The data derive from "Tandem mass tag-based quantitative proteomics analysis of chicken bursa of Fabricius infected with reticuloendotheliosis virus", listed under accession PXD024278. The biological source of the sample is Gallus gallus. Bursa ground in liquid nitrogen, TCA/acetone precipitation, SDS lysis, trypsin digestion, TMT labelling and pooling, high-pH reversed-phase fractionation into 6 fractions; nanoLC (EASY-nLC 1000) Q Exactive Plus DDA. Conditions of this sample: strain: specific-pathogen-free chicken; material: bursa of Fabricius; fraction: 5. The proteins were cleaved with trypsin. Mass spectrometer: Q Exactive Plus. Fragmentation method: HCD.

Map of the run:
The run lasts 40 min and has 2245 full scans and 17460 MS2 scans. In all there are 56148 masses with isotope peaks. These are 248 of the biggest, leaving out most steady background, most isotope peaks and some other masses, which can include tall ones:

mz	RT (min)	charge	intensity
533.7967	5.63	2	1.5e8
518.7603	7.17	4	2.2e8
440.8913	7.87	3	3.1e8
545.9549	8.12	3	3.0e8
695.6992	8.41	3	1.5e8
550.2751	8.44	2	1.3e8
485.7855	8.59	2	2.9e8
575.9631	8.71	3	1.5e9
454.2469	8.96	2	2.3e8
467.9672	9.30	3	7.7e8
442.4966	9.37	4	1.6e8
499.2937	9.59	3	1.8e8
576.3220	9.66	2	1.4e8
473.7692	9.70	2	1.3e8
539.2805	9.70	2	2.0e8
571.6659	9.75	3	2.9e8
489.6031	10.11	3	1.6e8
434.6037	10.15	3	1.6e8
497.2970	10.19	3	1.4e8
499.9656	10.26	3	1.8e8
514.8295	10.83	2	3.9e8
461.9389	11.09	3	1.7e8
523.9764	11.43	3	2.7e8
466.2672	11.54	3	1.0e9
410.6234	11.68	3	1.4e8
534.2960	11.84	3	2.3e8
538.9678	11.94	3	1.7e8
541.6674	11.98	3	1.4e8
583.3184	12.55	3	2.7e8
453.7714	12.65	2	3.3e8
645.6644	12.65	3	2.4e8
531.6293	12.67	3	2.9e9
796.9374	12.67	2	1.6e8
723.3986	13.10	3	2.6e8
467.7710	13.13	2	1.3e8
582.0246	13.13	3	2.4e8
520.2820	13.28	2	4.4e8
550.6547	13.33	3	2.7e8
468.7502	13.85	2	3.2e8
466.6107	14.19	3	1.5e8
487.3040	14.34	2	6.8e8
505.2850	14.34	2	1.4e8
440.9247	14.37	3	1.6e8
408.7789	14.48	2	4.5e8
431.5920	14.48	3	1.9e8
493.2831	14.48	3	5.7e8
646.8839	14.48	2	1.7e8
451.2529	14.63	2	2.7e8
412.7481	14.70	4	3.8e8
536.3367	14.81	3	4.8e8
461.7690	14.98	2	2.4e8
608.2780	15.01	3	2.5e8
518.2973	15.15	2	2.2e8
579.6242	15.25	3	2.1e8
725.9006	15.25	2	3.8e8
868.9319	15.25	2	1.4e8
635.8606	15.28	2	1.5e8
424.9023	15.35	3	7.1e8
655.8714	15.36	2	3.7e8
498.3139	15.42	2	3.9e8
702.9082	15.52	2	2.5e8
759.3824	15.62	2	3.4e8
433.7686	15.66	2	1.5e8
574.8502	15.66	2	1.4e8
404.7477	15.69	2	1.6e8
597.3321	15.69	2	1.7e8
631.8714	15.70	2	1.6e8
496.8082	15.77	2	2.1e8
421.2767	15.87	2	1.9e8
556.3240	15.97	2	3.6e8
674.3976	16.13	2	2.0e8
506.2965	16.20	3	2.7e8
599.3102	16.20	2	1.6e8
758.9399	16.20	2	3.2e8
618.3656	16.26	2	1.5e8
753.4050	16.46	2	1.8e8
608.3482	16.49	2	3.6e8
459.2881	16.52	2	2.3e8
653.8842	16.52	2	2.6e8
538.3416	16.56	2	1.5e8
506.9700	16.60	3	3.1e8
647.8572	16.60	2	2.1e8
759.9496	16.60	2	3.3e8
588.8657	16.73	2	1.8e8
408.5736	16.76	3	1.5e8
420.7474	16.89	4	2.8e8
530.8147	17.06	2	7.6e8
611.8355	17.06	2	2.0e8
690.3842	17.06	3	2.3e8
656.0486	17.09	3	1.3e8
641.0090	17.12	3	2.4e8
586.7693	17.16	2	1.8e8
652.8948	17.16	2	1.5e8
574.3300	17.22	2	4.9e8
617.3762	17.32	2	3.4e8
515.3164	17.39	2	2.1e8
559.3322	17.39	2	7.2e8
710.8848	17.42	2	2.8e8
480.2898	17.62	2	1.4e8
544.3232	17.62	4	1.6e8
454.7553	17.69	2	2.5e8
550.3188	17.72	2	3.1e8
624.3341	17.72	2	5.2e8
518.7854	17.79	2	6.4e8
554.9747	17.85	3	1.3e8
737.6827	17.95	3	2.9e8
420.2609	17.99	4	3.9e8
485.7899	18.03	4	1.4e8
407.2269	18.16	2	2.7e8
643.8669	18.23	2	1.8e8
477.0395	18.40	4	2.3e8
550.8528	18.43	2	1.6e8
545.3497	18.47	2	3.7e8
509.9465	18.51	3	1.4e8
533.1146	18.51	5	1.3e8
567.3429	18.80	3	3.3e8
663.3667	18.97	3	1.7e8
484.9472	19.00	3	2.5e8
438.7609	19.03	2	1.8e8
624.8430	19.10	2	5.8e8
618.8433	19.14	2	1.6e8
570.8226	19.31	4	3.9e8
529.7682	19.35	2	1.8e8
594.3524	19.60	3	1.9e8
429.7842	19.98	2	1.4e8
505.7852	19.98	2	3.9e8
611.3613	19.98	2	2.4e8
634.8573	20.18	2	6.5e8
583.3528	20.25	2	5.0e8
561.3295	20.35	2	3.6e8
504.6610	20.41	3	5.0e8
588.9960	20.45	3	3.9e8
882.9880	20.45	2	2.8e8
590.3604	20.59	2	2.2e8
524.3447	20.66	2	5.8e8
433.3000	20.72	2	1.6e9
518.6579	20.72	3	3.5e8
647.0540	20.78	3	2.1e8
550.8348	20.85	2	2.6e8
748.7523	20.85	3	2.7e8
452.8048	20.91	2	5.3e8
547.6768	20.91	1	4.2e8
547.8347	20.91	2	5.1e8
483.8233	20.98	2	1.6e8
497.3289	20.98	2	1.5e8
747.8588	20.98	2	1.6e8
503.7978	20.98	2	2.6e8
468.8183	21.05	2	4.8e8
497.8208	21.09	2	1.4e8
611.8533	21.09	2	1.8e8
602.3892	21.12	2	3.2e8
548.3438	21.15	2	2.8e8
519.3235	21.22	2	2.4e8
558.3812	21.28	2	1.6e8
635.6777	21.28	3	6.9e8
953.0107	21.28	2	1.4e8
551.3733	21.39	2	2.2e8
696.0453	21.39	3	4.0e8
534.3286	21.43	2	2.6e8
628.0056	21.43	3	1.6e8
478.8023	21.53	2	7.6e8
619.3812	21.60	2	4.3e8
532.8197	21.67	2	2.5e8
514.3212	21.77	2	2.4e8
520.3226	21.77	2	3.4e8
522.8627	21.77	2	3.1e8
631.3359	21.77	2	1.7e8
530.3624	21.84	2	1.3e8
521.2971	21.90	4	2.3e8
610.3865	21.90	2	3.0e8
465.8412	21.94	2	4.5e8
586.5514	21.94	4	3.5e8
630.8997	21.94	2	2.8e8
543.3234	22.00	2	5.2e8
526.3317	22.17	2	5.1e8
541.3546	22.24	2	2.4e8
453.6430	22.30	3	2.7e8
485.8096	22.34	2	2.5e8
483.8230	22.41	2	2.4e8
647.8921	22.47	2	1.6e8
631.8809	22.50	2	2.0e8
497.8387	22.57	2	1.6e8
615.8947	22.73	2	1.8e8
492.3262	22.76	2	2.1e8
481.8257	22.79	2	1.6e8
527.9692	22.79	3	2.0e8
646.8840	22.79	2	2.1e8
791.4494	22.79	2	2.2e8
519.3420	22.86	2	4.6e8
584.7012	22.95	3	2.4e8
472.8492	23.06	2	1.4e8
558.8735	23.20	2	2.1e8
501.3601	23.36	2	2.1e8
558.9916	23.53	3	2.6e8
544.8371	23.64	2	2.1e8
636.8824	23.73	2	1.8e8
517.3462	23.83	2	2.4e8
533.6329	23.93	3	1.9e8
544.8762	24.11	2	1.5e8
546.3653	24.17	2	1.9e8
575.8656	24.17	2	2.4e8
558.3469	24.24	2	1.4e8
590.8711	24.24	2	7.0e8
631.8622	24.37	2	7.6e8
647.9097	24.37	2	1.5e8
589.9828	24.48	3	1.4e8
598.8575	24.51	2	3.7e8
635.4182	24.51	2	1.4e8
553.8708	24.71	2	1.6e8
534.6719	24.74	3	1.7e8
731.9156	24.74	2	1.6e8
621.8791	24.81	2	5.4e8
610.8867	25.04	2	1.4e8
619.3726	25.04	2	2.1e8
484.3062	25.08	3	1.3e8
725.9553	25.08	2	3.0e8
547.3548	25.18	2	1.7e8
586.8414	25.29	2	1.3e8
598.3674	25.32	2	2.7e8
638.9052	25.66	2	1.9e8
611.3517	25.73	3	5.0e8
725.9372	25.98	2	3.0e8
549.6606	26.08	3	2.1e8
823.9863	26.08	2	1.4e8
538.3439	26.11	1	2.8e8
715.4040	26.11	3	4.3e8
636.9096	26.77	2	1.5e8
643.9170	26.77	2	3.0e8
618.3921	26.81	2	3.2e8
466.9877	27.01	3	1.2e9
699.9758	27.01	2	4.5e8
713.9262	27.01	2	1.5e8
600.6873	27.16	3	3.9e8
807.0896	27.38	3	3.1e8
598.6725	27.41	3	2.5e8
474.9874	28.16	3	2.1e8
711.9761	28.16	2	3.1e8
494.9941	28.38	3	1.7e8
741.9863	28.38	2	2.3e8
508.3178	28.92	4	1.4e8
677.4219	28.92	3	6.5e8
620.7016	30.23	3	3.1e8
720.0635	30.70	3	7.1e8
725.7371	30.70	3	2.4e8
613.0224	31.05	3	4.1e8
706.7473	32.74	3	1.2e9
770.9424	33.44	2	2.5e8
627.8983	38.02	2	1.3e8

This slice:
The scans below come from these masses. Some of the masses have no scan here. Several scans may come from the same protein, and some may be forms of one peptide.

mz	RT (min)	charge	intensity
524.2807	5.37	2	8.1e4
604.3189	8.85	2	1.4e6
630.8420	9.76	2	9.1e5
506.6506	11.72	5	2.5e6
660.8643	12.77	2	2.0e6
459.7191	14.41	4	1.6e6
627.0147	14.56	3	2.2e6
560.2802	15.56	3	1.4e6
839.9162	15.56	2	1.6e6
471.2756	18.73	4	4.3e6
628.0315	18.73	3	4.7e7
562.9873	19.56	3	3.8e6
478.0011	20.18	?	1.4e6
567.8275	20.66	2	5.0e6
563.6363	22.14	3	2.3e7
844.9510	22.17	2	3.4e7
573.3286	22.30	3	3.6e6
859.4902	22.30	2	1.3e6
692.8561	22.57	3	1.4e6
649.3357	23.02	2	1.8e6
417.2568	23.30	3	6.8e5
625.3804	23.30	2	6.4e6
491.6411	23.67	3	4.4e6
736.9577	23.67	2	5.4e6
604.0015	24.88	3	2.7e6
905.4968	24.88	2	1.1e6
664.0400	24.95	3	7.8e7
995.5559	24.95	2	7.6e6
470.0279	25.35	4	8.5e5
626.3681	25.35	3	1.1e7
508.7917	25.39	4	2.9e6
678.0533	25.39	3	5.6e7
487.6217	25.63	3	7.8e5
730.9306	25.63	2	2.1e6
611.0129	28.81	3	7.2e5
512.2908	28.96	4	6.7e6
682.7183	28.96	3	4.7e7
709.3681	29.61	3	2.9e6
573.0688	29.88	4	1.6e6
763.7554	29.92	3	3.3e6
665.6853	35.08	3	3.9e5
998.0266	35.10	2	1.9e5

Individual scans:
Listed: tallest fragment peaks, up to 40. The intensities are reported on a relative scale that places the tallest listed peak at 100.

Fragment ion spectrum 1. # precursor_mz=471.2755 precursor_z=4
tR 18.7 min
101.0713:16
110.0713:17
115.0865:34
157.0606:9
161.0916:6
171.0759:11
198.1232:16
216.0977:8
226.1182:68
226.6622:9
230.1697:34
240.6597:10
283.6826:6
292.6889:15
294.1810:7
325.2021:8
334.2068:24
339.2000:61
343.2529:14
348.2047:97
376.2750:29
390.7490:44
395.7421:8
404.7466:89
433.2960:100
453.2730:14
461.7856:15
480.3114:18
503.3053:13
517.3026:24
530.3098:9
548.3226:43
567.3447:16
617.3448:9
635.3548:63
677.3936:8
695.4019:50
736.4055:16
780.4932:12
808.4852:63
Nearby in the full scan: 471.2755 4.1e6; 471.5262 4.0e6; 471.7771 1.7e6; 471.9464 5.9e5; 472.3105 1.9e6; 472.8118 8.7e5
Peak labels: {"y1": 376.2750, "y2": 433.2960, "y3": 548.3226, "y4": 635.3548, "y5": 736.4055, "b1": 343.2529, "b2": 480.3114, "b2^2": 240.6597, "b3": 567.3447, "b4": 695.4019, "b4^2": 348.2047, "b5": 808.4852, "b5^2": 404.7466, "b6^2": 453.2730, "b7^2": 517.3026, "y3-H2O": 530.3098, "y4-H2O": 617.3448, "b4-H2O": 677.3936, "b4-H2O^2": 339.2000, "b5-H2O^2": 395.7421, "a5": 780.4932, "int PQ-CO": 198.1232, "int SQ": 216.0977, "int PQ": 226.1182, "immonium Q": 101.0713, "immonium H": 110.0713, "cleaved tag": 230.1697}
Best match: (+229.16)-IHSQIPQITSDGK(+229.16)
P(correct): 0.99

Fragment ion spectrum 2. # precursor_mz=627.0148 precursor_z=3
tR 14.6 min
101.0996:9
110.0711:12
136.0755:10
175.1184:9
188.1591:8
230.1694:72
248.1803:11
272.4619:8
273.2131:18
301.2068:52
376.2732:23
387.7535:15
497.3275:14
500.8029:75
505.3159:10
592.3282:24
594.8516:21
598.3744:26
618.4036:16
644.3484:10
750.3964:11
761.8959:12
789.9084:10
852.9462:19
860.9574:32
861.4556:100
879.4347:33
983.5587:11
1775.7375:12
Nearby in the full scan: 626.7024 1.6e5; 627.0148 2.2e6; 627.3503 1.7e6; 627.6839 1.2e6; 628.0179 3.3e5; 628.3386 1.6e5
Peak labels: {"y1": 376.2732, "y2": 505.3159, "y3": 618.4036, "y4^2": 387.7535, "y6^2": 500.8029, "y9^2": 644.3484, "y11^2": 789.9084, "b1": 301.2068, "b3": 592.3282, "b5": 750.3964, "b6": 879.4347, "y6-NH3": 983.5587, "a1": 273.2131, "immonium Y": 136.0755, "cleaved tag": 230.1694}
Best match: (+229.16)-AYQASEPERLEK(+229.16)
P(correct): 0.99

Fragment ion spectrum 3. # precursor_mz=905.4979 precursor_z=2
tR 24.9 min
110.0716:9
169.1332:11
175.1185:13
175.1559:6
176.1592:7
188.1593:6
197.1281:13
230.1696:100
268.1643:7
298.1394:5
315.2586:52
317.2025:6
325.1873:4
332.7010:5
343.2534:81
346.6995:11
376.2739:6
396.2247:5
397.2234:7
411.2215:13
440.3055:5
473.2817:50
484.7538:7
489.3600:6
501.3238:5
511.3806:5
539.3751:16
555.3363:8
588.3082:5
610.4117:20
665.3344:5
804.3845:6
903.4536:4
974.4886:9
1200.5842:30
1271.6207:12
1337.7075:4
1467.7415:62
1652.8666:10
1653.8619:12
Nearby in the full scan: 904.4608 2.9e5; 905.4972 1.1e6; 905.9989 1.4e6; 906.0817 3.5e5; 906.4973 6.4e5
Peak labels: {"y1": 175.1185, "y4": 473.2817, "y5": 588.3082, "y7": 804.3845, "y8": 903.4536, "y9": 974.4886, "y11": 1200.5842, "y12": 1271.6207, "y14": 1467.7415, "b1": 343.2534, "b2": 440.3055, "b3": 539.3751, "b4": 610.4117, "b11": 1337.7075, "a1": 315.2586, "a3": 511.3806, "int PV-CO": 169.1332, "int PV": 197.1281, "int PVA": 268.1643, "int APE": 298.1394, "cleaved tag": 230.1696}
Best match: (+229.16)-LPVAPEAVSEDGQIR
P(correct): 0.99

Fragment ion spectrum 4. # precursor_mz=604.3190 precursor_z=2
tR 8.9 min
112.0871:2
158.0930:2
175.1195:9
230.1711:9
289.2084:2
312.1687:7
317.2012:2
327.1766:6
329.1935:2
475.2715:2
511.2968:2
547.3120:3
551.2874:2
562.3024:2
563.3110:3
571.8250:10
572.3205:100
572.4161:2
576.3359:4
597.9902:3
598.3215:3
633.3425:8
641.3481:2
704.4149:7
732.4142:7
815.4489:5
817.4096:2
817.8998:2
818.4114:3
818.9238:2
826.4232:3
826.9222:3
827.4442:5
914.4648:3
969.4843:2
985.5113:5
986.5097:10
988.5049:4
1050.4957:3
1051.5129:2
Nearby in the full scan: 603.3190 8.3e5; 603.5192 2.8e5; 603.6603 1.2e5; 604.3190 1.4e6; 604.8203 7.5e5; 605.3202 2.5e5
Peak labels: {"y1": 175.1195, "y3": 329.1935, "b1": 317.2012, "b3": 475.2715, "b4": 562.3024, "b5": 633.3425, "b6": 732.4142, "y1-NH3": 158.0930, "y3-NH3": 312.1687, "y5-CH4SO": 511.2968, "b7-CH4SO": 815.4489, "a1": 289.2084, "a6": 704.4149, "p-CH4SO^2": 572.3205, "immonium R-NH3": 112.0871, "cleaved tag": 230.1711}
Best match: (+229.16)-SSASAVM(+15.99)PGR
P(correct): 0.99

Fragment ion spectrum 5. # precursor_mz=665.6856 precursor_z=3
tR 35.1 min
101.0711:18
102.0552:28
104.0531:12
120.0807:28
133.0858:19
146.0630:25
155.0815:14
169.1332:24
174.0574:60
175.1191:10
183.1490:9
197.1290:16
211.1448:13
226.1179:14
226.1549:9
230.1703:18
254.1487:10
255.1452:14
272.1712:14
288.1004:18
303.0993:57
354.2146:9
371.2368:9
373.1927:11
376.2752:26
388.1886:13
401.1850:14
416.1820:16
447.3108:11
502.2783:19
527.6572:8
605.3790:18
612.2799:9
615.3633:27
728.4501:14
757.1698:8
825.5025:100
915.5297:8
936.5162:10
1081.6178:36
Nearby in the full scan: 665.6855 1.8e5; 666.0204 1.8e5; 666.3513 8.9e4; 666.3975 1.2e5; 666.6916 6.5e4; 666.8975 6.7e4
Peak labels: {"y1": 175.1191, "y2": 272.1712, "y3": 371.2368, "y4": 502.2783, "y5": 615.3633, "y6": 728.4501, "y7": 825.5025, "y10": 1081.6178, "b1": 174.0574, "b2": 303.0993, "b3": 416.1820, "y2-NH3": 255.1452, "y3-NH3": 354.2146, "y8-NH3": 936.5162, "a1": 146.0630, "a3": 388.1886, "int GP": 155.0815, "int PV-CO": 169.1332, "int PL-CO": 183.1490, "int PV": 197.1290, "int PL": 211.1448, "int QP": 226.1179, "int GPV": 254.1487, "immonium Q": 101.0711, "immonium E": 102.0552, "immonium M": 104.0531}
Best match: (+42.01)-MEISSAGPVGAQPLLMVPR
P(correct): 0.99

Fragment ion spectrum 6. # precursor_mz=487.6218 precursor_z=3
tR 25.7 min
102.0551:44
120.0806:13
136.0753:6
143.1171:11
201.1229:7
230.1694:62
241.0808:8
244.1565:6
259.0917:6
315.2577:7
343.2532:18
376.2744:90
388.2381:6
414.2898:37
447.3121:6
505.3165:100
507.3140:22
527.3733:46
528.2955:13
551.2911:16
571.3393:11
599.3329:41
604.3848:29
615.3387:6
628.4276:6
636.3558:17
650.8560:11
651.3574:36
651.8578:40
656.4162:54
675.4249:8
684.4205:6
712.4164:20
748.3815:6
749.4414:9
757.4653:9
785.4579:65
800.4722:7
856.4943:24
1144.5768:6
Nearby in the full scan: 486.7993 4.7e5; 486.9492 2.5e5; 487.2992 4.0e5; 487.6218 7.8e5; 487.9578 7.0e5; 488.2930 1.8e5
Peak labels: {"y1": 376.2744, "y2": 507.3140, "y3": 636.3558, "y4": 749.4414, "b4": 528.2955, "b5": 599.3329, "b6": 712.4164, "a5": 571.3393, "a6": 684.4205, "immonium E": 102.0551, "cleaved tag": 230.1694}
Best match: (+229.16)-GPGSAILEMK(+229.16)
P(correct): 0.90

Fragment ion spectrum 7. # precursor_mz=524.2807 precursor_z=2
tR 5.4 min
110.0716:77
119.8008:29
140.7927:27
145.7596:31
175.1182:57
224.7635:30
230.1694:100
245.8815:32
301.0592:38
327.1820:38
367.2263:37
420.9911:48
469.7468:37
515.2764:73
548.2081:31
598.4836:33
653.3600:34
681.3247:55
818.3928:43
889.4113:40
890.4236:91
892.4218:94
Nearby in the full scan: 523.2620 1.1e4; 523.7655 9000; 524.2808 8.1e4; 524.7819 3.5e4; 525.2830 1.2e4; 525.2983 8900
Peak labels: {"y1": 175.1182, "y6": 681.3247, "b1": 367.2263, "b4": 653.3600, "b4^2": 327.1820, "p-H2O^2": 515.2764, "immonium H": 110.0716, "cleaved tag": 230.1694}
Best match: (+229.16)-HTQGYGR
P(correct): 0.30

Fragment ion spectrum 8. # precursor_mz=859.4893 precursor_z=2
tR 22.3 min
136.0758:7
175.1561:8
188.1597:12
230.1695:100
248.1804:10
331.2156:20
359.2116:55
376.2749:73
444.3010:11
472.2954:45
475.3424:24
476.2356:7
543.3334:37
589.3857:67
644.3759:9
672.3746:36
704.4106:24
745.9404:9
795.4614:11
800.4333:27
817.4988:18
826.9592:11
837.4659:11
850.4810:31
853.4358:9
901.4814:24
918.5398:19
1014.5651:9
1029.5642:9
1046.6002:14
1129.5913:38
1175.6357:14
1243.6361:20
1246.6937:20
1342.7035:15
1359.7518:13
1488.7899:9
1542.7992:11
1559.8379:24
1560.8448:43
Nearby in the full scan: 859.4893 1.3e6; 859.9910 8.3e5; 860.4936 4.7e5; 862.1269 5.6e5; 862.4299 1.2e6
Peak labels: {"y1": 376.2749, "y2": 475.3424, "y3": 589.3857, "y4": 704.4106, "y5": 817.4988, "y6": 918.5398, "y7": 1046.6002, "y8": 1175.6357, "b1": 359.2116, "b2": 472.2954, "b3": 543.3334, "b4": 672.3746, "b5": 800.4333, "b6": 901.4814, "b7": 1014.5651, "b8": 1129.5913, "b9": 1243.6361, "b10": 1342.7035, "a1": 331.2156, "a2": 444.3010, "a4": 644.3759, "p-H2O^2": 850.4810, "cleaved tag": 230.1695}
Best match: (+229.16)-ELAEQTLN(+0.98)NVK(+229.16)
P(correct): 0.99

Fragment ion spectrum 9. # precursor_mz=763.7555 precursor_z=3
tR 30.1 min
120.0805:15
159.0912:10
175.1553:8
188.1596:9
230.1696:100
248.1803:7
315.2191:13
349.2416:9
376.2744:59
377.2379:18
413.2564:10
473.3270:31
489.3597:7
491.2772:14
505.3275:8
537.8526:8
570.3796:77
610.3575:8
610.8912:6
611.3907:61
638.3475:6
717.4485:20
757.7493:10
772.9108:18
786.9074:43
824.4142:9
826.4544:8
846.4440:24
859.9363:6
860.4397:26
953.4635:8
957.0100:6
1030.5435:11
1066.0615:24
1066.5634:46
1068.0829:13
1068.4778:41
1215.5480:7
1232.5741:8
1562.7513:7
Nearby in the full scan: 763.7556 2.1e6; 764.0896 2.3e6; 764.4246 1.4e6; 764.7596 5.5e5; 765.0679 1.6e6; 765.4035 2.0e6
Peak labels: {"y1": 376.2744, "y2": 473.3270, "y3": 570.3796, "y4": 717.4485, "y5^2": 537.8526, "y6^2": 611.3907, "y10^2": 826.4544, "y12^2": 957.0100, "b1": 377.2379, "b2": 491.2772, "b3": 638.3475, "b5": 824.4142, "b6": 953.4635, "b7": 1068.4778, "b8": 1215.5480, "b9^2": 786.9074, "b10^2": 860.4397, "a1": 349.2416, "a3": 610.3575, "p-H2O^3": 757.7493, "immonium F": 120.0805, "cleaved tag": 230.1696}
Best match: (+229.16)-FNFGEEDFK(+229.16)FPPK(+229.16)
P(correct): 0.99

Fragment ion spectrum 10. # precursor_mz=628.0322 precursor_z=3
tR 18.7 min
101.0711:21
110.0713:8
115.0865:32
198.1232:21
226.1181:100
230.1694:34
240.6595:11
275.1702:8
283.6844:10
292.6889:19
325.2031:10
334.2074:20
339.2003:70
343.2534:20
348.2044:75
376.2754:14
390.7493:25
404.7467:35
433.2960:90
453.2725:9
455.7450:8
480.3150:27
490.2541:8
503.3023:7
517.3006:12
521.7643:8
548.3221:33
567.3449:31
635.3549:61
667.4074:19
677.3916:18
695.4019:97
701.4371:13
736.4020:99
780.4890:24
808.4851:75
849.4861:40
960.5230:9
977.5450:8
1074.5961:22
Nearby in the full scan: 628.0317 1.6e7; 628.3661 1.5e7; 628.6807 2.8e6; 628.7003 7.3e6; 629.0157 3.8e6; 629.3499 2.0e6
Same neutral mass as scan 1, in a different charge state and at about the same time. Recurring here: that scan's b5^2, b6^2, b7^2, y1, y2, y3, y4 and y5.
Peak labels: {"y1": 376.2754, "y2": 433.2960, "y3": 548.3221, "y4": 635.3549, "y5": 736.4020, "y6": 849.4861, "y7": 977.5450, "y8": 1074.5961, "b1": 343.2534, "b2": 480.3150, "b2^2": 240.6595, "b3": 567.3449, "b4": 695.4019, "b4^2": 348.2044, "b5": 808.4851, "b5^2": 404.7467, "b6^2": 453.2725, "b7^2": 517.3006, "y7-NH3": 960.5230, "b3-H2O^2": 275.1702, "b4-H2O": 677.3916, "b4-H2O^2": 339.2003, "a4": 667.4074, "a5": 780.4890, "int PQ-CO": 198.1232, "int PQ": 226.1181, "immonium Q": 101.0711, "immonium H": 110.0713, "cleaved tag": 230.1694}
Best match: (+229.16)-IHSQIPQITSDGK(+229.16)
P(correct): 0.99

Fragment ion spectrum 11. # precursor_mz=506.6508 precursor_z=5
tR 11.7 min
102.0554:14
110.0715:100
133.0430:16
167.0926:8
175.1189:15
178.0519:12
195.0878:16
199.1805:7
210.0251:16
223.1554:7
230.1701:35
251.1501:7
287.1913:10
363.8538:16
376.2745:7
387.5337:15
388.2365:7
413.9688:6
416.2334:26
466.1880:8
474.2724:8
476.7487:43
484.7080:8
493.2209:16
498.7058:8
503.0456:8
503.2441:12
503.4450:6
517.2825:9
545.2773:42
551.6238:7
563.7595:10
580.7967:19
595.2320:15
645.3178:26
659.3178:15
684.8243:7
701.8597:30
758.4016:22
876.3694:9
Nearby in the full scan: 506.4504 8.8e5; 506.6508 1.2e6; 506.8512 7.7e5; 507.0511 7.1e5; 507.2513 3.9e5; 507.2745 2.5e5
Peak labels: {"y1": 175.1189, "y3": 466.1880, "y4": 595.2320, "y5^2": 476.7487, "y6^3": 363.8538, "y7^2": 580.7967, "y7^3": 387.5337, "y8^2": 645.3178, "y9^2": 701.8597, "y10^2": 758.4016, "y11^3": 551.6238, "b1": 287.1913, "b2": 416.2334, "b3": 545.2773, "b4": 659.3178, "b6": 876.3694, "b8^2": 563.7595, "b10^2": 684.8243, "b7-NH3^2": 498.7058, "a2": 388.2365, "a3": 517.2825, "p-NH3^5": 503.0456, "int GH-CO": 167.0926, "int GH": 195.0878, "int HL-CO": 223.1554, "int HL": 251.1501, "immonium E": 102.0554, "immonium H": 110.0715, "immonium C(cam)": 133.0430, "cleaved tag": 230.1701, "p-NH3^5 isotope": 503.2441, "p-NH3^5 2nd isotope": 503.4450}
Best match: (+229.16)-GEENC(+57.02)GHLIEAHK(+229.16)EC(+57.02)MR at M+1
P(correct): 0.99

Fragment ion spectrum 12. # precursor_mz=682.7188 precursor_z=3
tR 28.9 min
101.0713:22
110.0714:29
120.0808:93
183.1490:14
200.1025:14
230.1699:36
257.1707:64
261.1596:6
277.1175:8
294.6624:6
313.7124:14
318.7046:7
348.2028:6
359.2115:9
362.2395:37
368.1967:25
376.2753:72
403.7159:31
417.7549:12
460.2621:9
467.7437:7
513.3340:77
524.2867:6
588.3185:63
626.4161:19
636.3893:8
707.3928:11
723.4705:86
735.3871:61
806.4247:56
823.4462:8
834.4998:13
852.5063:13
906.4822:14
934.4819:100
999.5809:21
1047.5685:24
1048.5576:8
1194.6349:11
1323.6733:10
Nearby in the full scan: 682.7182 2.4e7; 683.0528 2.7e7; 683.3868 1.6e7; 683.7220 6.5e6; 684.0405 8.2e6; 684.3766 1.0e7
Peak labels: {"y1": 376.2753, "y2": 513.3340, "y2^2": 257.1707, "y3": 626.4161, "y3^2": 313.7124, "y4": 723.4705, "y4^2": 362.2395, "y5": 852.5063, "y6": 999.5809, "b1": 359.2115, "b2": 460.2621, "b3": 588.3185, "b4": 735.3871, "b5": 806.4247, "b6": 934.4819, "b7": 1047.5685, "b8": 1194.6349, "b9": 1323.6733, "y5-H2O": 834.4998, "y5-H2O^2": 417.7549, "a4": 707.3928, "a6": 906.4822, "int AQ": 200.1025, "int IF": 261.1596, "int FE": 277.1175, "int PLH": 348.2028, "immonium Q": 101.0713, "immonium H": 110.0714, "immonium F": 120.0808, "cleaved tag": 230.1699}
Best match: (+229.16)-ETQFAQIFEPLHK(+229.16)
P(correct): 0.99

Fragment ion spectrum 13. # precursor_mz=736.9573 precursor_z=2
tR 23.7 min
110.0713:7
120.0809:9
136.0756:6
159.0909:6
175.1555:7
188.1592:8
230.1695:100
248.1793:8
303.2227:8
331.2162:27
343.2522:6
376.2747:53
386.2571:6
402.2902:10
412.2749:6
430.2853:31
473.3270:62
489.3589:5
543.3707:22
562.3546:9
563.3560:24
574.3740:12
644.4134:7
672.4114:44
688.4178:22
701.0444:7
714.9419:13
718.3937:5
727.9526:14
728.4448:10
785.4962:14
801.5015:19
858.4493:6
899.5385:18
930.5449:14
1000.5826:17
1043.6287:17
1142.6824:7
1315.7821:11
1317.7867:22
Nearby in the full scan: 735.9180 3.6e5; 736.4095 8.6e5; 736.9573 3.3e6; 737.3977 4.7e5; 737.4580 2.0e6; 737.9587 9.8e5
Peak labels: {"y1": 376.2747, "y2": 473.3270, "y3": 574.3740, "y4": 688.4178, "y5": 801.5015, "y6": 930.5449, "y7": 1043.6287, "b1": 331.2162, "b2": 430.2853, "b3": 543.3707, "b4": 672.4114, "b5": 785.4962, "b6": 899.5385, "b7": 1000.5826, "b2-H2O": 412.2749, "a1": 303.2227, "a2": 402.2902, "a4": 644.4134, "p-H2O^2": 727.9526, "p-NH3^2": 728.4448, "cleaved tag": 230.1695}
Best match: (+229.16)-TVLEINTPK(+229.16)
P(correct): 0.80
Close rivals: (+229.16)-TVIEINTPK(+229.16) (0.20)
These differ only by I and L, which have the same mass.

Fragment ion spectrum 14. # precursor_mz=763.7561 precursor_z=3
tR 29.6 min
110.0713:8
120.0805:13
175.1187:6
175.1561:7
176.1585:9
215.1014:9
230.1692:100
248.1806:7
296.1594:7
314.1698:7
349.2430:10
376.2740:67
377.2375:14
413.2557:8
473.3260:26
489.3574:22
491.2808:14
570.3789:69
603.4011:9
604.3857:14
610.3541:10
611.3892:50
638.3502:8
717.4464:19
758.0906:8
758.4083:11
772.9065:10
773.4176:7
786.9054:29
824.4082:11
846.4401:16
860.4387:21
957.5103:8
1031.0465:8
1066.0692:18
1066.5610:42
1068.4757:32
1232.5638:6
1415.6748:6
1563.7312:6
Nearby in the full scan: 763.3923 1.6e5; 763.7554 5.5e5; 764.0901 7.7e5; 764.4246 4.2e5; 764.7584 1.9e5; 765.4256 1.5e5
Same precursor as scan 9. Shared peaks include scan 9's b7, b9^2, b10^2, y1, y2, y3, y4 and y6^2.
Peak labels: {"y1": 376.2740, "y2": 473.3260, "y3": 570.3789, "y4": 717.4464, "y6^2": 611.3892, "b1": 377.2375, "b2": 491.2808, "b3": 638.3502, "b5": 824.4082, "b7": 1068.4757, "b9^2": 786.9054, "b10^2": 860.4387, "a1": 349.2430, "a3": 610.3541, "immonium F": 120.0805, "cleaved tag": 230.1692}
Best match: (+229.16)-FNFGEEDFK(+229.16)FPPK(+229.16)
P(correct): 0.99

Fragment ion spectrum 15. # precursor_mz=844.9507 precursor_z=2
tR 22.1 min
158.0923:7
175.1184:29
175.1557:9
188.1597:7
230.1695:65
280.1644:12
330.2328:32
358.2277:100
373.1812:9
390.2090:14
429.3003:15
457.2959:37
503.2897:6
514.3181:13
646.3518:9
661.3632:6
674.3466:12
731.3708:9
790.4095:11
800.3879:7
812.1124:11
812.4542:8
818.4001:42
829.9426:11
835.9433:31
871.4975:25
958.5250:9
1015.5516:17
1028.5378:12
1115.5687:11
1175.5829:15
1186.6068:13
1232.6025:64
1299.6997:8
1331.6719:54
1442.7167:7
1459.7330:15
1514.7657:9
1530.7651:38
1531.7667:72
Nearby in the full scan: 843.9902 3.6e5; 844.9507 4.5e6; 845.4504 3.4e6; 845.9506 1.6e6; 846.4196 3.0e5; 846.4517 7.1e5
Peak labels: {"y1": 175.1184, "y4": 390.2090, "y5": 503.2897, "y7": 661.3632, "y9": 871.4975, "y10": 958.5250, "y11": 1015.5516, "y12": 1175.5829, "y13": 1232.6025, "y14": 1331.6719, "b1": 358.2277, "b2": 457.2959, "b3": 514.3181, "b4": 674.3466, "b5": 731.3708, "b6": 818.4001, "b8": 1028.5378, "b9": 1115.5687, "b10": 1186.6068, "b11": 1299.6997, "y1-NH3": 158.0923, "y4-NH3": 373.1812, "b6-H2O": 800.3879, "a1": 330.2328, "a2": 429.3003, "a4": 646.3518, "a6": 790.4095, "p-H2O^2": 835.9433, "cleaved tag": 230.1695}
Best match: (+229.16)-QVGC(+57.02)GSPLSALGSAR
P(correct): 0.99

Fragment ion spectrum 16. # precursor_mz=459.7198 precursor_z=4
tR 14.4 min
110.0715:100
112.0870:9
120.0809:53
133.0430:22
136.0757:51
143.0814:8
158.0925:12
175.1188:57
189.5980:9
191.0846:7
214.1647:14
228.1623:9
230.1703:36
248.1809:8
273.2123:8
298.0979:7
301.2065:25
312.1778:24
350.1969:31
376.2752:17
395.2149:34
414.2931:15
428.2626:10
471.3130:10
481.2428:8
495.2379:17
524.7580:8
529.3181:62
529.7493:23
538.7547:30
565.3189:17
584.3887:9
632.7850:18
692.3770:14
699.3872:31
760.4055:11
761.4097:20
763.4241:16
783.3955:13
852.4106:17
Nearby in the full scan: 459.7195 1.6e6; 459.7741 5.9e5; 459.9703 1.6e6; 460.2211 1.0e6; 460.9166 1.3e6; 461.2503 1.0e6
Peak labels: {"y1": 175.1188, "y2": 312.1778, "b1": 301.2065, "b2": 414.2931, "b3": 529.3181, "b4": 692.3770, "b5": 852.4106, "b6^2": 495.2379, "b7^2": 538.7547, "y1-NH3": 158.0925, "y7-CH4SO": 783.3955, "b7-H2O^2": 529.7493, "a1": 273.2123, "int C(+57.02)H": 298.0979, "immonium H": 110.0715, "immonium R-NH3": 112.0870, "immonium C(cam)": 133.0430, "immonium Y": 136.0757, "cleaved tag": 230.1703}
Best match: (+229.16)-ALDYC(+57.02)HSM(+15.99)GIMHR
P(correct): 0.55
Close rivals: (+229.16)-ALDYC(+57.02)HSMGIM(+15.99)HR (0.45)
The site of the modification is ambiguous.

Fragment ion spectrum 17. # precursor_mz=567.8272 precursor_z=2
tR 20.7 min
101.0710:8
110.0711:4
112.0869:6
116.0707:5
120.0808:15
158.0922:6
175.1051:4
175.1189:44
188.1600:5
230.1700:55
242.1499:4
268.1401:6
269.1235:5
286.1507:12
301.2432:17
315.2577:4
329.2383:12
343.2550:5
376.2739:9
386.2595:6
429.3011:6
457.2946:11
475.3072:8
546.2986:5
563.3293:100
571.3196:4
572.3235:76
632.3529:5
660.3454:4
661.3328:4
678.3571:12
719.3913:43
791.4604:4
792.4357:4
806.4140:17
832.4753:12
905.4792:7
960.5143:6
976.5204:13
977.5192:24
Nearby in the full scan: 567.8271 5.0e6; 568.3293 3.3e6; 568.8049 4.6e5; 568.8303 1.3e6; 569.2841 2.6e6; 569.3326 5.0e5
Peak labels: {"y1": 175.1189, "y4": 563.3293, "y5": 678.3571, "y6": 806.4140, "b1": 329.2383, "b2": 457.2946, "b3": 572.3235, "b4": 719.3913, "b5": 832.4753, "y1-NH3": 158.0922, "y2-NH3": 286.1507, "y4-NH3": 546.2986, "y5-H2O": 660.3454, "y5-NH3": 661.3328, "a1": 301.2432, "a2": 429.3011, "int LQ": 242.1499, "immonium Q": 101.0710, "immonium R-NH3": 112.0869, "immonium F": 120.0808, "cleaved tag": 230.1700}
Best match: (+229.16)-VQDFLQR
P(correct): 0.99

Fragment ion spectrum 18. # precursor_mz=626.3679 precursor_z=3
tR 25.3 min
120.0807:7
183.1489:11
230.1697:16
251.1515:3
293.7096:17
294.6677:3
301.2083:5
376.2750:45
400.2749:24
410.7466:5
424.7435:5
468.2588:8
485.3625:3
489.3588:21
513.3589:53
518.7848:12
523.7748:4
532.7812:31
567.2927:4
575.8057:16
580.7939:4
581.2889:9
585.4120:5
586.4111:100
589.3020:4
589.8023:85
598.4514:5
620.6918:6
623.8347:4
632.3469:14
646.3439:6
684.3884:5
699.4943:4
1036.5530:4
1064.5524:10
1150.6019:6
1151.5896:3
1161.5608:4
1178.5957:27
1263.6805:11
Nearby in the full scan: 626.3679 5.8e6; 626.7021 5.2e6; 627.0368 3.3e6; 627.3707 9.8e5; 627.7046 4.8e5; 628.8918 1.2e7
Peak labels: {"y1": 376.2750, "y2": 489.3588, "y3": 586.4111, "y3^2": 293.7096, "y4": 699.4943, "b2^2": 251.1515, "b3^2": 294.6677, "b5^2": 424.7435, "b6^2": 468.2588, "b7": 1064.5524, "b7^2": 532.7812, "b8": 1178.5957, "b8^2": 589.8023, "b9^2": 646.3439, "b4-NH3": 684.3884, "b7-H2O^2": 523.7748, "b8-NH3": 1161.5608, "b8-H2O^2": 580.7939, "b8-NH3^2": 581.2889, "a7": 1036.5530, "a8": 1150.6019, "p-NH3^3": 620.6918, "immonium F": 120.0807, "cleaved tag": 230.1697}
Best match: (+229.16)-RDSIFSENIPIK(+229.16)
P(correct): 0.99

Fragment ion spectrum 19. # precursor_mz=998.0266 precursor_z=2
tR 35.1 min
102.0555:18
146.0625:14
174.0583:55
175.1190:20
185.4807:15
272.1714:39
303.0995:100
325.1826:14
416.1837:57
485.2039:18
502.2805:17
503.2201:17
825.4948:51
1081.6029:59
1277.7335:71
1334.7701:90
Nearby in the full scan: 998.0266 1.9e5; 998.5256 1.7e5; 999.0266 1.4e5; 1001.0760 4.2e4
Same neutral mass as scan 5, at another charge and at about the same time. Recurring here: scan 5's b1, b2, b3, y1, y2, y4, y7 and y10.
Peak labels: {"y1": 175.1190, "y2": 272.1714, "y4": 502.2805, "y7": 825.4948, "y10": 1081.6029, "y12": 1277.7335, "y13": 1334.7701, "b1": 174.0583, "b2": 303.0995, "b3": 416.1837, "b4": 503.2201, "b4-H2O": 485.2039, "a1": 146.0625, "immonium E": 102.0555}
Best match: (+42.01)-MEISSAGPVGAQPLLMVPR
P(correct): 0.99

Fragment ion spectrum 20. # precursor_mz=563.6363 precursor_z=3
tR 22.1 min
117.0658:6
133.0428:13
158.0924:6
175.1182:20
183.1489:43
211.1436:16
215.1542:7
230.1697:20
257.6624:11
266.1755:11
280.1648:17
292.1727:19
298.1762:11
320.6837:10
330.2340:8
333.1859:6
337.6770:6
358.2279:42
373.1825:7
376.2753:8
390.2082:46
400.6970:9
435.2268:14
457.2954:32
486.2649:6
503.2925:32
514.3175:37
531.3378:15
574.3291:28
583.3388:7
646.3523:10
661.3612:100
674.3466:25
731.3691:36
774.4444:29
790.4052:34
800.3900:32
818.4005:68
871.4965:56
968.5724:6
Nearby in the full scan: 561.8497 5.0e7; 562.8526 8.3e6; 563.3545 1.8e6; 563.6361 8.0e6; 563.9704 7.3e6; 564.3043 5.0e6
The same neutral mass as scan 15, in a different charge state and at about the same time. Recurring here: scan 15's b4, b5, b6, y1, y4, y5, y7 and y9.
Peak labels: {"y1": 175.1182, "y3": 333.1859, "y4": 390.2082, "y5": 503.2925, "y6": 574.3291, "y7": 661.3612, "y8": 774.4444, "y9": 871.4965, "b1": 358.2279, "b2": 457.2954, "b3": 514.3175, "b4": 674.3466, "b5": 731.3691, "b6": 818.4005, "y1-NH3": 158.0924, "y4-NH3": 373.1825, "y5-NH3": 486.2649, "b6-H2O": 800.3900, "a1": 330.2340, "a4": 646.3523, "a6": 790.4052, "int PL-CO": 183.1489, "int PL": 211.1436, "int SPL-H2O": 280.1648, "int SPL": 298.1762, "immonium C(cam)": 133.0428, "cleaved tag": 230.1697}
Best match: (+229.16)-QVGC(+57.02)GSPLSALGSAR
P(correct): 0.99

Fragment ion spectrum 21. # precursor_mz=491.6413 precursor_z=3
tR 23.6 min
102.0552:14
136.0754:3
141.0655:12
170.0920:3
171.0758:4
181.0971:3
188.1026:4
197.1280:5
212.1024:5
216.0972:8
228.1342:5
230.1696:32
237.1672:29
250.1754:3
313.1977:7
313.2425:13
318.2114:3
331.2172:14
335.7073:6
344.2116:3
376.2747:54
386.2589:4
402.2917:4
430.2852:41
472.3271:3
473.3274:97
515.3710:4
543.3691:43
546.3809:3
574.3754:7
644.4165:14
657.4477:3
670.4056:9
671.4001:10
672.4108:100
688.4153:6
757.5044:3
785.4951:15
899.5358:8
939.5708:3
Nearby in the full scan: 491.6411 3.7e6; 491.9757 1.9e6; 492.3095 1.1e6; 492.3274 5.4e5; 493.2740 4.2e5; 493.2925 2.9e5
Peak labels: {"y1": 376.2747, "y2": 473.3274, "y2^2": 237.1672, "y3": 574.3754, "y4": 688.4153, "b1": 331.2172, "b2": 430.2852, "b3": 543.3691, "b4": 672.4108, "b5": 785.4951, "b6": 899.5358, "y4-H2O": 670.4056, "y4-H2O^2": 335.7073, "a2": 402.2917, "a3": 515.3710, "a4": 644.4165, "a5": 757.5044, "int NT-CO": 188.1026, "int NT": 216.0972, "int IN": 228.1342, "immonium E": 102.0552, "cleaved tag": 230.1696}
Best match: (+229.16)-TVLEINTPK(+229.16)
P(correct): 0.80
Close rivals: (+229.16)-TVIEINTPK(+229.16) (0.20)
These differ only by I and L, which have the same mass.

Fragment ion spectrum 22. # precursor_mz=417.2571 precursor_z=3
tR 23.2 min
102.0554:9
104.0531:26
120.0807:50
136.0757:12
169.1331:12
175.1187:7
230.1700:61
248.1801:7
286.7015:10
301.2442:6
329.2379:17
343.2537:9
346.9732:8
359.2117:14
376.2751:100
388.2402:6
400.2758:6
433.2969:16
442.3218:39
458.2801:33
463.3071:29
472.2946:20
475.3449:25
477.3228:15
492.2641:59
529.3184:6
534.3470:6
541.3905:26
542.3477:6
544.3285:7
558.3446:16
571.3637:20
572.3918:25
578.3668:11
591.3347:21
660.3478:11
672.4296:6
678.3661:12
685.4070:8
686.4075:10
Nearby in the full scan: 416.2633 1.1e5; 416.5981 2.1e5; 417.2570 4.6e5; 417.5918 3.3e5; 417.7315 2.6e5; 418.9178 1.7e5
Peak labels: {"y1": 376.2751, "y2": 475.3449, "y3": 572.3918, "y3^2": 286.7015, "b2": 492.2641, "b3": 591.3347, "b4": 678.3661, "b4-H2O": 660.3478, "immonium F": 120.0807, "cleaved tag": 230.1700}
Best match: (+229.16)-FDVSPVK(+229.16)
P(correct): 0.95

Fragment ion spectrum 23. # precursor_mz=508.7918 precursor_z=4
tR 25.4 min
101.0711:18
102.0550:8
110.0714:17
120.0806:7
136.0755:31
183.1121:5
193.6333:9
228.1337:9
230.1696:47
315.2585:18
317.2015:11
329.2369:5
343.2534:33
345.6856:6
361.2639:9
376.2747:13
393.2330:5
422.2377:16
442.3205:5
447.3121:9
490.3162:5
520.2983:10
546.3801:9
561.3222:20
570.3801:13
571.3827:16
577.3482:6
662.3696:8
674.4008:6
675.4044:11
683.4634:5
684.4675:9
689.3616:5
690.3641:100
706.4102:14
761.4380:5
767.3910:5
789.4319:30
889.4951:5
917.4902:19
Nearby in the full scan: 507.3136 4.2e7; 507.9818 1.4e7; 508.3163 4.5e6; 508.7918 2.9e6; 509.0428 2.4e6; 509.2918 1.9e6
Peak labels: {"y1": 376.2747, "y2": 447.3121, "y3": 546.3801, "y4": 706.4102, "y5^2": 422.2377, "y7^2": 520.2983, "b1": 393.2330, "b4": 767.3910, "immonium H": 110.0714, "immonium Y": 136.0755, "cleaved tag": 230.1696}
Best match: (+229.16)-YNPYLIPVHC(+57.02)VAK(+229.16)
P(correct): 0.99

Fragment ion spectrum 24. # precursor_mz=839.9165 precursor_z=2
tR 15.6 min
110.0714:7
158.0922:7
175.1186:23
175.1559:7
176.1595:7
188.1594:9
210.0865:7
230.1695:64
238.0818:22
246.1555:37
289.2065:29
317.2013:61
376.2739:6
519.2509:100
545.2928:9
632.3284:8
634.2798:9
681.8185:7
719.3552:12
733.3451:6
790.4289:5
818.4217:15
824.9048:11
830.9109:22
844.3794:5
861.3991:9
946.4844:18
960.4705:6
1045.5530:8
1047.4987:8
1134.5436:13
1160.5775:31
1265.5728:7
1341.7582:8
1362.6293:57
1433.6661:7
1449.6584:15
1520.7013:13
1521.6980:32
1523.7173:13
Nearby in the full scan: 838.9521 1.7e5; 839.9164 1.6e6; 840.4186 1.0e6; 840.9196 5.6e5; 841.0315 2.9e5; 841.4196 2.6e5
Peak labels: {"y1": 175.1186, "y2": 246.1555, "y5": 519.2509, "y6": 634.2798, "y7": 733.3451, "y8": 861.3991, "y9": 960.4705, "y10": 1047.4987, "y11": 1134.5436, "y12": 1265.5728, "y13": 1362.6293, "y13^2": 681.8185, "b1": 317.2013, "b3": 545.2928, "b4": 632.3284, "b5": 719.3552, "b6": 818.4217, "b7": 946.4844, "b8": 1045.5530, "b9": 1160.5775, "b12": 1433.6661, "y1-NH3": 158.0922, "y8-NH3": 844.3794, "a1": 289.2065, "a6": 790.4289, "p-H2O^2": 830.9109, "cleaved tag": 230.1695}
Best match: (+229.16)-SPMSSVQVDGSEAR
P(correct): 0.99

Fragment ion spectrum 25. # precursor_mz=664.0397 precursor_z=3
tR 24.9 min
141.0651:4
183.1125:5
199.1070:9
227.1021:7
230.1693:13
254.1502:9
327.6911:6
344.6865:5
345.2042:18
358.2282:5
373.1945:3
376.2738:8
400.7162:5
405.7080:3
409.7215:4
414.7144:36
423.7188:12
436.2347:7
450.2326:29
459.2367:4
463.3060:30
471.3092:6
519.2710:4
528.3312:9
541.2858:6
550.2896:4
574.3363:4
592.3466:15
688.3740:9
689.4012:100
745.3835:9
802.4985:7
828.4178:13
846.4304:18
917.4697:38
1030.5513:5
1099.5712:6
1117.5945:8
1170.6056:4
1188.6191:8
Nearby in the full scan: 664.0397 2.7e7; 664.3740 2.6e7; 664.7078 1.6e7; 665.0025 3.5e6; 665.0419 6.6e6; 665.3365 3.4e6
Peak labels: {"y1": 376.2738, "y2": 463.3060, "y3": 592.3466, "y4": 689.4012, "y4^2": 345.2042, "b1": 358.2282, "b2": 471.3092, "b3": 528.3312, "b5": 745.3835, "b6": 846.4304, "b7": 917.4697, "b8": 1030.5513, "b9": 1117.5945, "b10": 1188.6191, "y3-H2O": 574.3363, "b6-H2O": 828.4178, "b9-H2O": 1099.5712, "b10-H2O": 1170.6056, "int PE-CO": 199.1070, "int PE": 227.1021, "cleaved tag": 230.1693}
Best match: (+229.16)-QLGC(+57.02)GTALSALPESK(+229.16)
P(correct): 0.99

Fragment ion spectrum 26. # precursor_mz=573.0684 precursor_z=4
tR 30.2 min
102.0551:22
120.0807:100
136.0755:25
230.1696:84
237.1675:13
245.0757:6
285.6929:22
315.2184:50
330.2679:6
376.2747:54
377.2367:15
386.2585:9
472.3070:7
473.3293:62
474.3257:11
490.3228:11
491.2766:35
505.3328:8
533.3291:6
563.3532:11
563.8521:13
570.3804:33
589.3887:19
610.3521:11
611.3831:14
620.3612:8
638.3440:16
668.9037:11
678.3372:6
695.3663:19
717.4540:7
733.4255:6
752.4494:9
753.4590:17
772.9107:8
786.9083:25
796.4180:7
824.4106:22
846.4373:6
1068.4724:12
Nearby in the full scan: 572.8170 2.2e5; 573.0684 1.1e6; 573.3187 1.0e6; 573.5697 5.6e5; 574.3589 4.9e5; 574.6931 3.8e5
The same neutral mass as scan 9, at another charge and at about the same time. The peaks in common include that scan's b5, b7, b9^2, y1, y2, y3, y4 and y6^2.
Peak labels: {"y1": 376.2747, "y2": 473.3293, "y2^2": 237.1675, "y3": 570.3804, "y3^2": 285.6929, "y4": 717.4540, "y6^2": 611.3831, "y7^2": 668.9037, "y8^2": 733.4255, "b1": 377.2367, "b2": 491.2766, "b3": 638.3440, "b4": 695.3663, "b5": 824.4106, "b7": 1068.4724, "b9^2": 786.9083, "b4-NH3": 678.3372, "a3": 610.3521, "a5": 796.4180, "int ED": 245.0757, "int FK(+229.16)": 505.3328, "int DFK(+229.16)": 620.3612, "immonium E": 102.0551, "immonium F": 120.0807, "cleaved tag": 230.1696}
Best match: (+229.16)-FNFGEEDFK(+229.16)FPPK(+229.16)
P(correct): 0.99

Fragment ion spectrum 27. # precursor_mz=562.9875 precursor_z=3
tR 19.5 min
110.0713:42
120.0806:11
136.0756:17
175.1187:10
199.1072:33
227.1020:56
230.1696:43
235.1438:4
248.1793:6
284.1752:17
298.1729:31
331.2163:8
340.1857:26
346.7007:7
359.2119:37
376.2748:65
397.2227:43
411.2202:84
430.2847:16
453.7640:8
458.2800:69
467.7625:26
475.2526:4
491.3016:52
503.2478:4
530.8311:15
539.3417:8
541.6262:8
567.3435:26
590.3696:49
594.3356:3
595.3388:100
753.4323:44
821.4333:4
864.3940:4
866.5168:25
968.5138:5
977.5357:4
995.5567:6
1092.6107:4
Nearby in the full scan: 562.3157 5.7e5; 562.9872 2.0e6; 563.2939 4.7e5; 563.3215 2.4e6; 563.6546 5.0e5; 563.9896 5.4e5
Peak labels: {"y1": 376.2748, "y2": 491.3016, "y3": 590.3696, "y4": 753.4323, "y5": 866.5168, "y6": 995.5567, "y7": 1092.6107, "b1": 359.2119, "b2": 458.2800, "b3": 595.3388, "b3^2": 298.1729, "b4^2": 346.7007, "b5": 821.4333, "b5^2": 411.2202, "b6^2": 467.7625, "a1": 331.2163, "a2": 430.2847, "a3": 567.3435, "int PE-CO": 199.1072, "int PE": 227.1020, "int PEL": 340.1857, "int PELY": 503.2478, "immonium H": 110.0713, "immonium Y": 136.0756, "cleaved tag": 230.1696}
Best match: (+229.16)-EVHPELYVDK(+229.16)
P(correct): 0.99

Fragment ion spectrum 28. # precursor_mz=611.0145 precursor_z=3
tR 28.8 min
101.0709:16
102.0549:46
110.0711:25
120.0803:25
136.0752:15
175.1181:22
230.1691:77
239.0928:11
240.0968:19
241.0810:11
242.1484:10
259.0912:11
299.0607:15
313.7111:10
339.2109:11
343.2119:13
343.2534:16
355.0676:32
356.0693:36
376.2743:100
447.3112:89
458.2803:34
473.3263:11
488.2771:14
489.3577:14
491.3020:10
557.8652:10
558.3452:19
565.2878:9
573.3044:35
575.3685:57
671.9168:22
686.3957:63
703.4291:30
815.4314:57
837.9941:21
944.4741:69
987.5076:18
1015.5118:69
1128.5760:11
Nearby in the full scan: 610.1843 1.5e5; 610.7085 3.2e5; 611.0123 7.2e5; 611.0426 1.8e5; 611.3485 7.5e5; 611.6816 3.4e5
Peak labels: {"y1": 376.2743, "y2": 447.3112, "y3": 575.3685, "y4": 703.4291, "b1": 343.2534, "b2": 458.2803, "b3": 573.3044, "b4": 686.3957, "b5": 815.4314, "b6": 944.4741, "b7": 1015.5118, "y3-NH3": 558.3452, "int EE-H2O": 241.0810, "int LQ": 242.1484, "int EE": 259.0912, "immonium Q": 101.0709, "immonium E": 102.0549, "cleaved tag": 230.1691}
Best match: (+229.16)-LN(+0.98)DLEEALQQAK(+229.16)
P(correct): 0.99

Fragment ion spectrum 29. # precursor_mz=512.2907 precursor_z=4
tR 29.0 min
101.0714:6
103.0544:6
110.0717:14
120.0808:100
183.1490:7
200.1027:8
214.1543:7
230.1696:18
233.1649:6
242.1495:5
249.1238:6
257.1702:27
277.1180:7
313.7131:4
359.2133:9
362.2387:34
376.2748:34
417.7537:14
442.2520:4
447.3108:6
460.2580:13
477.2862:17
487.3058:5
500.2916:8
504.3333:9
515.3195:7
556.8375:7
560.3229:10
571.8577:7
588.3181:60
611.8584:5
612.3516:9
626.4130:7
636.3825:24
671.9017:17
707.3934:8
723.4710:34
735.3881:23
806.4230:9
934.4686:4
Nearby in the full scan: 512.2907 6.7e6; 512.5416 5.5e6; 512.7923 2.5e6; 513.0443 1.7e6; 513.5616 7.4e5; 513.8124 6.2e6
Same neutral mass as scan 12, at another charge and at about the same time. The peaks in common include that scan's b5, b6, y1, y2^2, y3, y3^2, y4 and y4^2.
Peak labels: {"y1": 376.2748, "y2^2": 257.1702, "y3": 626.4130, "y3^2": 313.7131, "y4": 723.4710, "y4^2": 362.2387, "y6^2": 500.2916, "y7^2": 556.8375, "b1": 359.2133, "b2": 460.2580, "b3": 588.3181, "b4": 735.3881, "b5": 806.4230, "b6": 934.4686, "y5-H2O^2": 417.7537, "y8-H2O^2": 611.8584, "y8-NH3^2": 612.3516, "b2-H2O": 442.2520, "a3": 560.3229, "a4": 707.3934, "int AQ": 200.1027, "int QI-CO": 214.1543, "int QI": 242.1495, "int FE-CO": 249.1238, "int FE": 277.1180, "immonium Q": 101.0714, "immonium H": 110.0717, "immonium F": 120.0808, "cleaved tag": 230.1696}
Best match: (+229.16)-ETQFAQIFEPLHK(+229.16)
P(correct): 0.99

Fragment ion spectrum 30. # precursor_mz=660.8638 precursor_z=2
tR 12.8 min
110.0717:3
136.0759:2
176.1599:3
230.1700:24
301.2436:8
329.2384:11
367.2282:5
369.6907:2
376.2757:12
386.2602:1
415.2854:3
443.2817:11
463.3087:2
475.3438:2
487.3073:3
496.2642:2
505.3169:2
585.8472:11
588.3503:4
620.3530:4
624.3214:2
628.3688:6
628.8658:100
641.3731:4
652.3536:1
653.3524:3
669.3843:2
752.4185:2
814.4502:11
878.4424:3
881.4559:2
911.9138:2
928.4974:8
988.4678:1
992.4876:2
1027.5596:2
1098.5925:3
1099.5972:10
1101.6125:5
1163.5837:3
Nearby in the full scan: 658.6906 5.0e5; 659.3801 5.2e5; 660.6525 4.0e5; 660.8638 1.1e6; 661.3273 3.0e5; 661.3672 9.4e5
Peak labels: {"y1": 376.2757, "y2": 505.3169, "y3": 652.3536, "y5": 878.4424, "y6": 992.4876, "b1": 329.2384, "b2": 443.2817, "b4": 669.3843, "y2-H2O": 487.3073, "y5-CH4SO": 814.4502, "y6-CH4SO": 928.4974, "b5-CH4SO": 752.4185, "b6-CH4SO": 881.4559, "a1": 301.2436, "a2": 415.2854, "p-CH4SO^2": 628.8658, "cleaved tag": 230.1700}
Best match: (+229.16)-VNPEM(+15.99)EK(+229.16)
P(correct): 0.99

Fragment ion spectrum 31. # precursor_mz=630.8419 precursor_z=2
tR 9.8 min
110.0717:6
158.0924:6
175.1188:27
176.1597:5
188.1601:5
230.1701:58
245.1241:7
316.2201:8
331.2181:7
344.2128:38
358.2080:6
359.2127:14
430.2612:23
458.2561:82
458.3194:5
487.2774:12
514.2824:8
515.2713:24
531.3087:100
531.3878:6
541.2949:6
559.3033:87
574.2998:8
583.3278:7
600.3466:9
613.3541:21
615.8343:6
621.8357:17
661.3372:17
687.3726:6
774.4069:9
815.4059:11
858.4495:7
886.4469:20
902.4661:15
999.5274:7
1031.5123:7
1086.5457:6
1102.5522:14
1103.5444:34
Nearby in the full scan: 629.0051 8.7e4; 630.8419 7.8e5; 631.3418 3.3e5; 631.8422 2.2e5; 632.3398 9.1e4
Peak labels: {"y1": 175.1188, "y6": 600.3466, "y7": 687.3726, "y8": 774.4069, "y9": 902.4661, "b1": 359.2127, "b2": 487.2774, "b3": 574.2998, "b4": 661.3372, "b6": 815.4059, "b7": 886.4469, "b8": 999.5274, "b9": 1086.5457, "y1-NH3": 158.0924, "y2-NH3": 245.1241, "y3-NH3": 358.2080, "y6-NH3": 583.3278, "a1": 331.2181, "a7": 858.4495, "p-H2O^2": 621.8357, "cleaved tag": 230.1701}
Best match: (+229.16)-EQSSPGALSR
P(correct): 0.99

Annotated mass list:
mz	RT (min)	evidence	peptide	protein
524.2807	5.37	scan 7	(+229.16)-HTQGYGR (only a guess)	Limb and CNS expressed 1 like (A0A8V1ADQ4), if the peptide is right
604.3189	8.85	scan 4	(+229.16)-SSASAVM(+15.99)PGR	MCM3AP
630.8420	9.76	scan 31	(+229.16)-EQSSPGALSR	Limb and CNS expressed 1 like (A0A8V1ADQ4)
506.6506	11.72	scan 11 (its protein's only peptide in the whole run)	(+229.16)-GEENC(+57.02)GHLIEAHK(+229.16)EC(+57.02)MR at M+1	COX17 (rests on one peptide)
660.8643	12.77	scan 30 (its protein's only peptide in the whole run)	(+229.16)-VNPEM(+15.99)EK(+229.16)	PHPT1L (rests on one peptide)
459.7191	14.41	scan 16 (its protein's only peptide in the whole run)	(+229.16)-ALDYC(+57.02)HSM(+15.99)GIMHR (site uncertain)	CSNK2A1 (or a close relative) (rests on one peptide)
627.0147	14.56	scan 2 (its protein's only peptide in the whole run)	(+229.16)-AYQASEPERLEK(+229.16)	SMC6 (rests on one peptide)
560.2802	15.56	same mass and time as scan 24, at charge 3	(+229.16)-SPMSSVQVDGSEAR	MCM3AP
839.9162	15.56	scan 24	(+229.16)-SPMSSVQVDGSEAR	MCM3AP
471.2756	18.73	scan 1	(+229.16)-IHSQIPQITSDGK(+229.16)	DDX1
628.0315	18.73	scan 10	(+229.16)-IHSQIPQITSDGK(+229.16)	DDX1
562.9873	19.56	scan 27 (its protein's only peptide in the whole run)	(+229.16)-EVHPELYVDK(+229.16)	ERGIC3 (rests on one peptide)
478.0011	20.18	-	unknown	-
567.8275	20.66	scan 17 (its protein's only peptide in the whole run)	(+229.16)-VQDFLQR	Arhgef3 (rests on one peptide)
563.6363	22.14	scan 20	(+229.16)-QVGC(+57.02)GSPLSALGSAR	PIT54
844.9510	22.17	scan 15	(+229.16)-QVGC(+57.02)GSPLSALGSAR	PIT54
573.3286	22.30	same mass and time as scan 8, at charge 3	(+229.16)-ELAEQTLN(+0.98)NVK(+229.16)	DDX1
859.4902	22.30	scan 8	(+229.16)-ELAEQTLN(+0.98)NVK(+229.16)	DDX1
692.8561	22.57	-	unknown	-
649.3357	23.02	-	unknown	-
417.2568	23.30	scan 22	(+229.16)-FDVSPVK(+229.16)	VPS41
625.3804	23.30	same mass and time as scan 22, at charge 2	(+229.16)-FDVSPVK(+229.16)	VPS41
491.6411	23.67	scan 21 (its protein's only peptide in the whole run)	(+229.16)-TVLEINTPK(+229.16) (I or L uncertain)	COL5A1 (rests on one peptide)
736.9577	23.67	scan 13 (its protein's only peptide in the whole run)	(+229.16)-TVLEINTPK(+229.16) (I or L uncertain)	COL5A1 (rests on one peptide)
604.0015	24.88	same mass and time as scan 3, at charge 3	(+229.16)-LPVAPEAVSEDGQIR	MCM3AP
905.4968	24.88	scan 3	(+229.16)-LPVAPEAVSEDGQIR	MCM3AP
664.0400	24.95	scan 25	(+229.16)-QLGC(+57.02)GTALSALPESK(+229.16)	PIT54
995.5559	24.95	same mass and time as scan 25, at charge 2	(+229.16)-QLGC(+57.02)GTALSALPESK(+229.16)	PIT54
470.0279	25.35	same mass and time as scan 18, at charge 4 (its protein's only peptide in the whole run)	(+229.16)-RDSIFSENIPIK(+229.16)	NDUFV3 (rests on one peptide)
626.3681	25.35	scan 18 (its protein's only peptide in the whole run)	(+229.16)-RDSIFSENIPIK(+229.16)	NDUFV3 (rests on one peptide)
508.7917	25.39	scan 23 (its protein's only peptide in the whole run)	(+229.16)-YNPYLIPVHC(+57.02)VAK(+229.16)	ATP1B1 (rests on one peptide)
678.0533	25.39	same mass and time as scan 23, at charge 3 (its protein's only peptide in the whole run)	(+229.16)-YNPYLIPVHC(+57.02)VAK(+229.16)	ATP1B1 (rests on one peptide)
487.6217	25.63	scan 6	(+229.16)-GPGSAILEMK(+229.16)	VPS41
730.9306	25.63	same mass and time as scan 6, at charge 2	(+229.16)-GPGSAILEMK(+229.16)	VPS41
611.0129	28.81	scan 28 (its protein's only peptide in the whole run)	(+229.16)-LN(+0.98)DLEEALQQAK(+229.16)	KRT2 of Homo sapiens (or a close relative), a contaminant (rests on one peptide)
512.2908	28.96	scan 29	(+229.16)-ETQFAQIFEPLHK(+229.16)	PDS5B
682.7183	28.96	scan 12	(+229.16)-ETQFAQIFEPLHK(+229.16)	PDS5B
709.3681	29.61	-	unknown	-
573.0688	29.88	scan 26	(+229.16)-FNFGEEDFK(+229.16)FPPK(+229.16)	DDX1
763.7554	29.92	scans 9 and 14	(+229.16)-FNFGEEDFK(+229.16)FPPK(+229.16)	DDX1
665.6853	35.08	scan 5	(+42.01)-MEISSAGPVGAQPLLMVPR	AGO3
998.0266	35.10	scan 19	(+42.01)-MEISSAGPVGAQPLLMVPR	AGO3

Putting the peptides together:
- Scans 1, 8, 9, 10, 14 and 26: 3 peptides of ATP-dependent RNA helicase DDX1 (DDX1, Q90WU3). These scans cover residues 240-252, 297-307 and 387-399 of its 740 residues.
- Scans 3, 4 and 24: 3 peptides of Germinal-center associated nuclear protein (MCM3AP, A0A8V0YEE2). These scans cover residues 364-373, 1577-1591 and 1733-1746 of its 1792 residues.
- Scans 6 and 22: 2 peptides of Vacuolar protein sorting-associated protein 41 homolog (VPS41, A0A1D5PZF2). These scans cover residues 80-86 and 844-853 of its 854 residues.
- Scans 15, 20 and 25: 2 peptides of Soluble scavenger receptor cysteine-rich domain-containing protein SSC5D (PIT54, A0A8V0XEL0). These scans cover residues 327-341 and 437-451 of its 508 residues.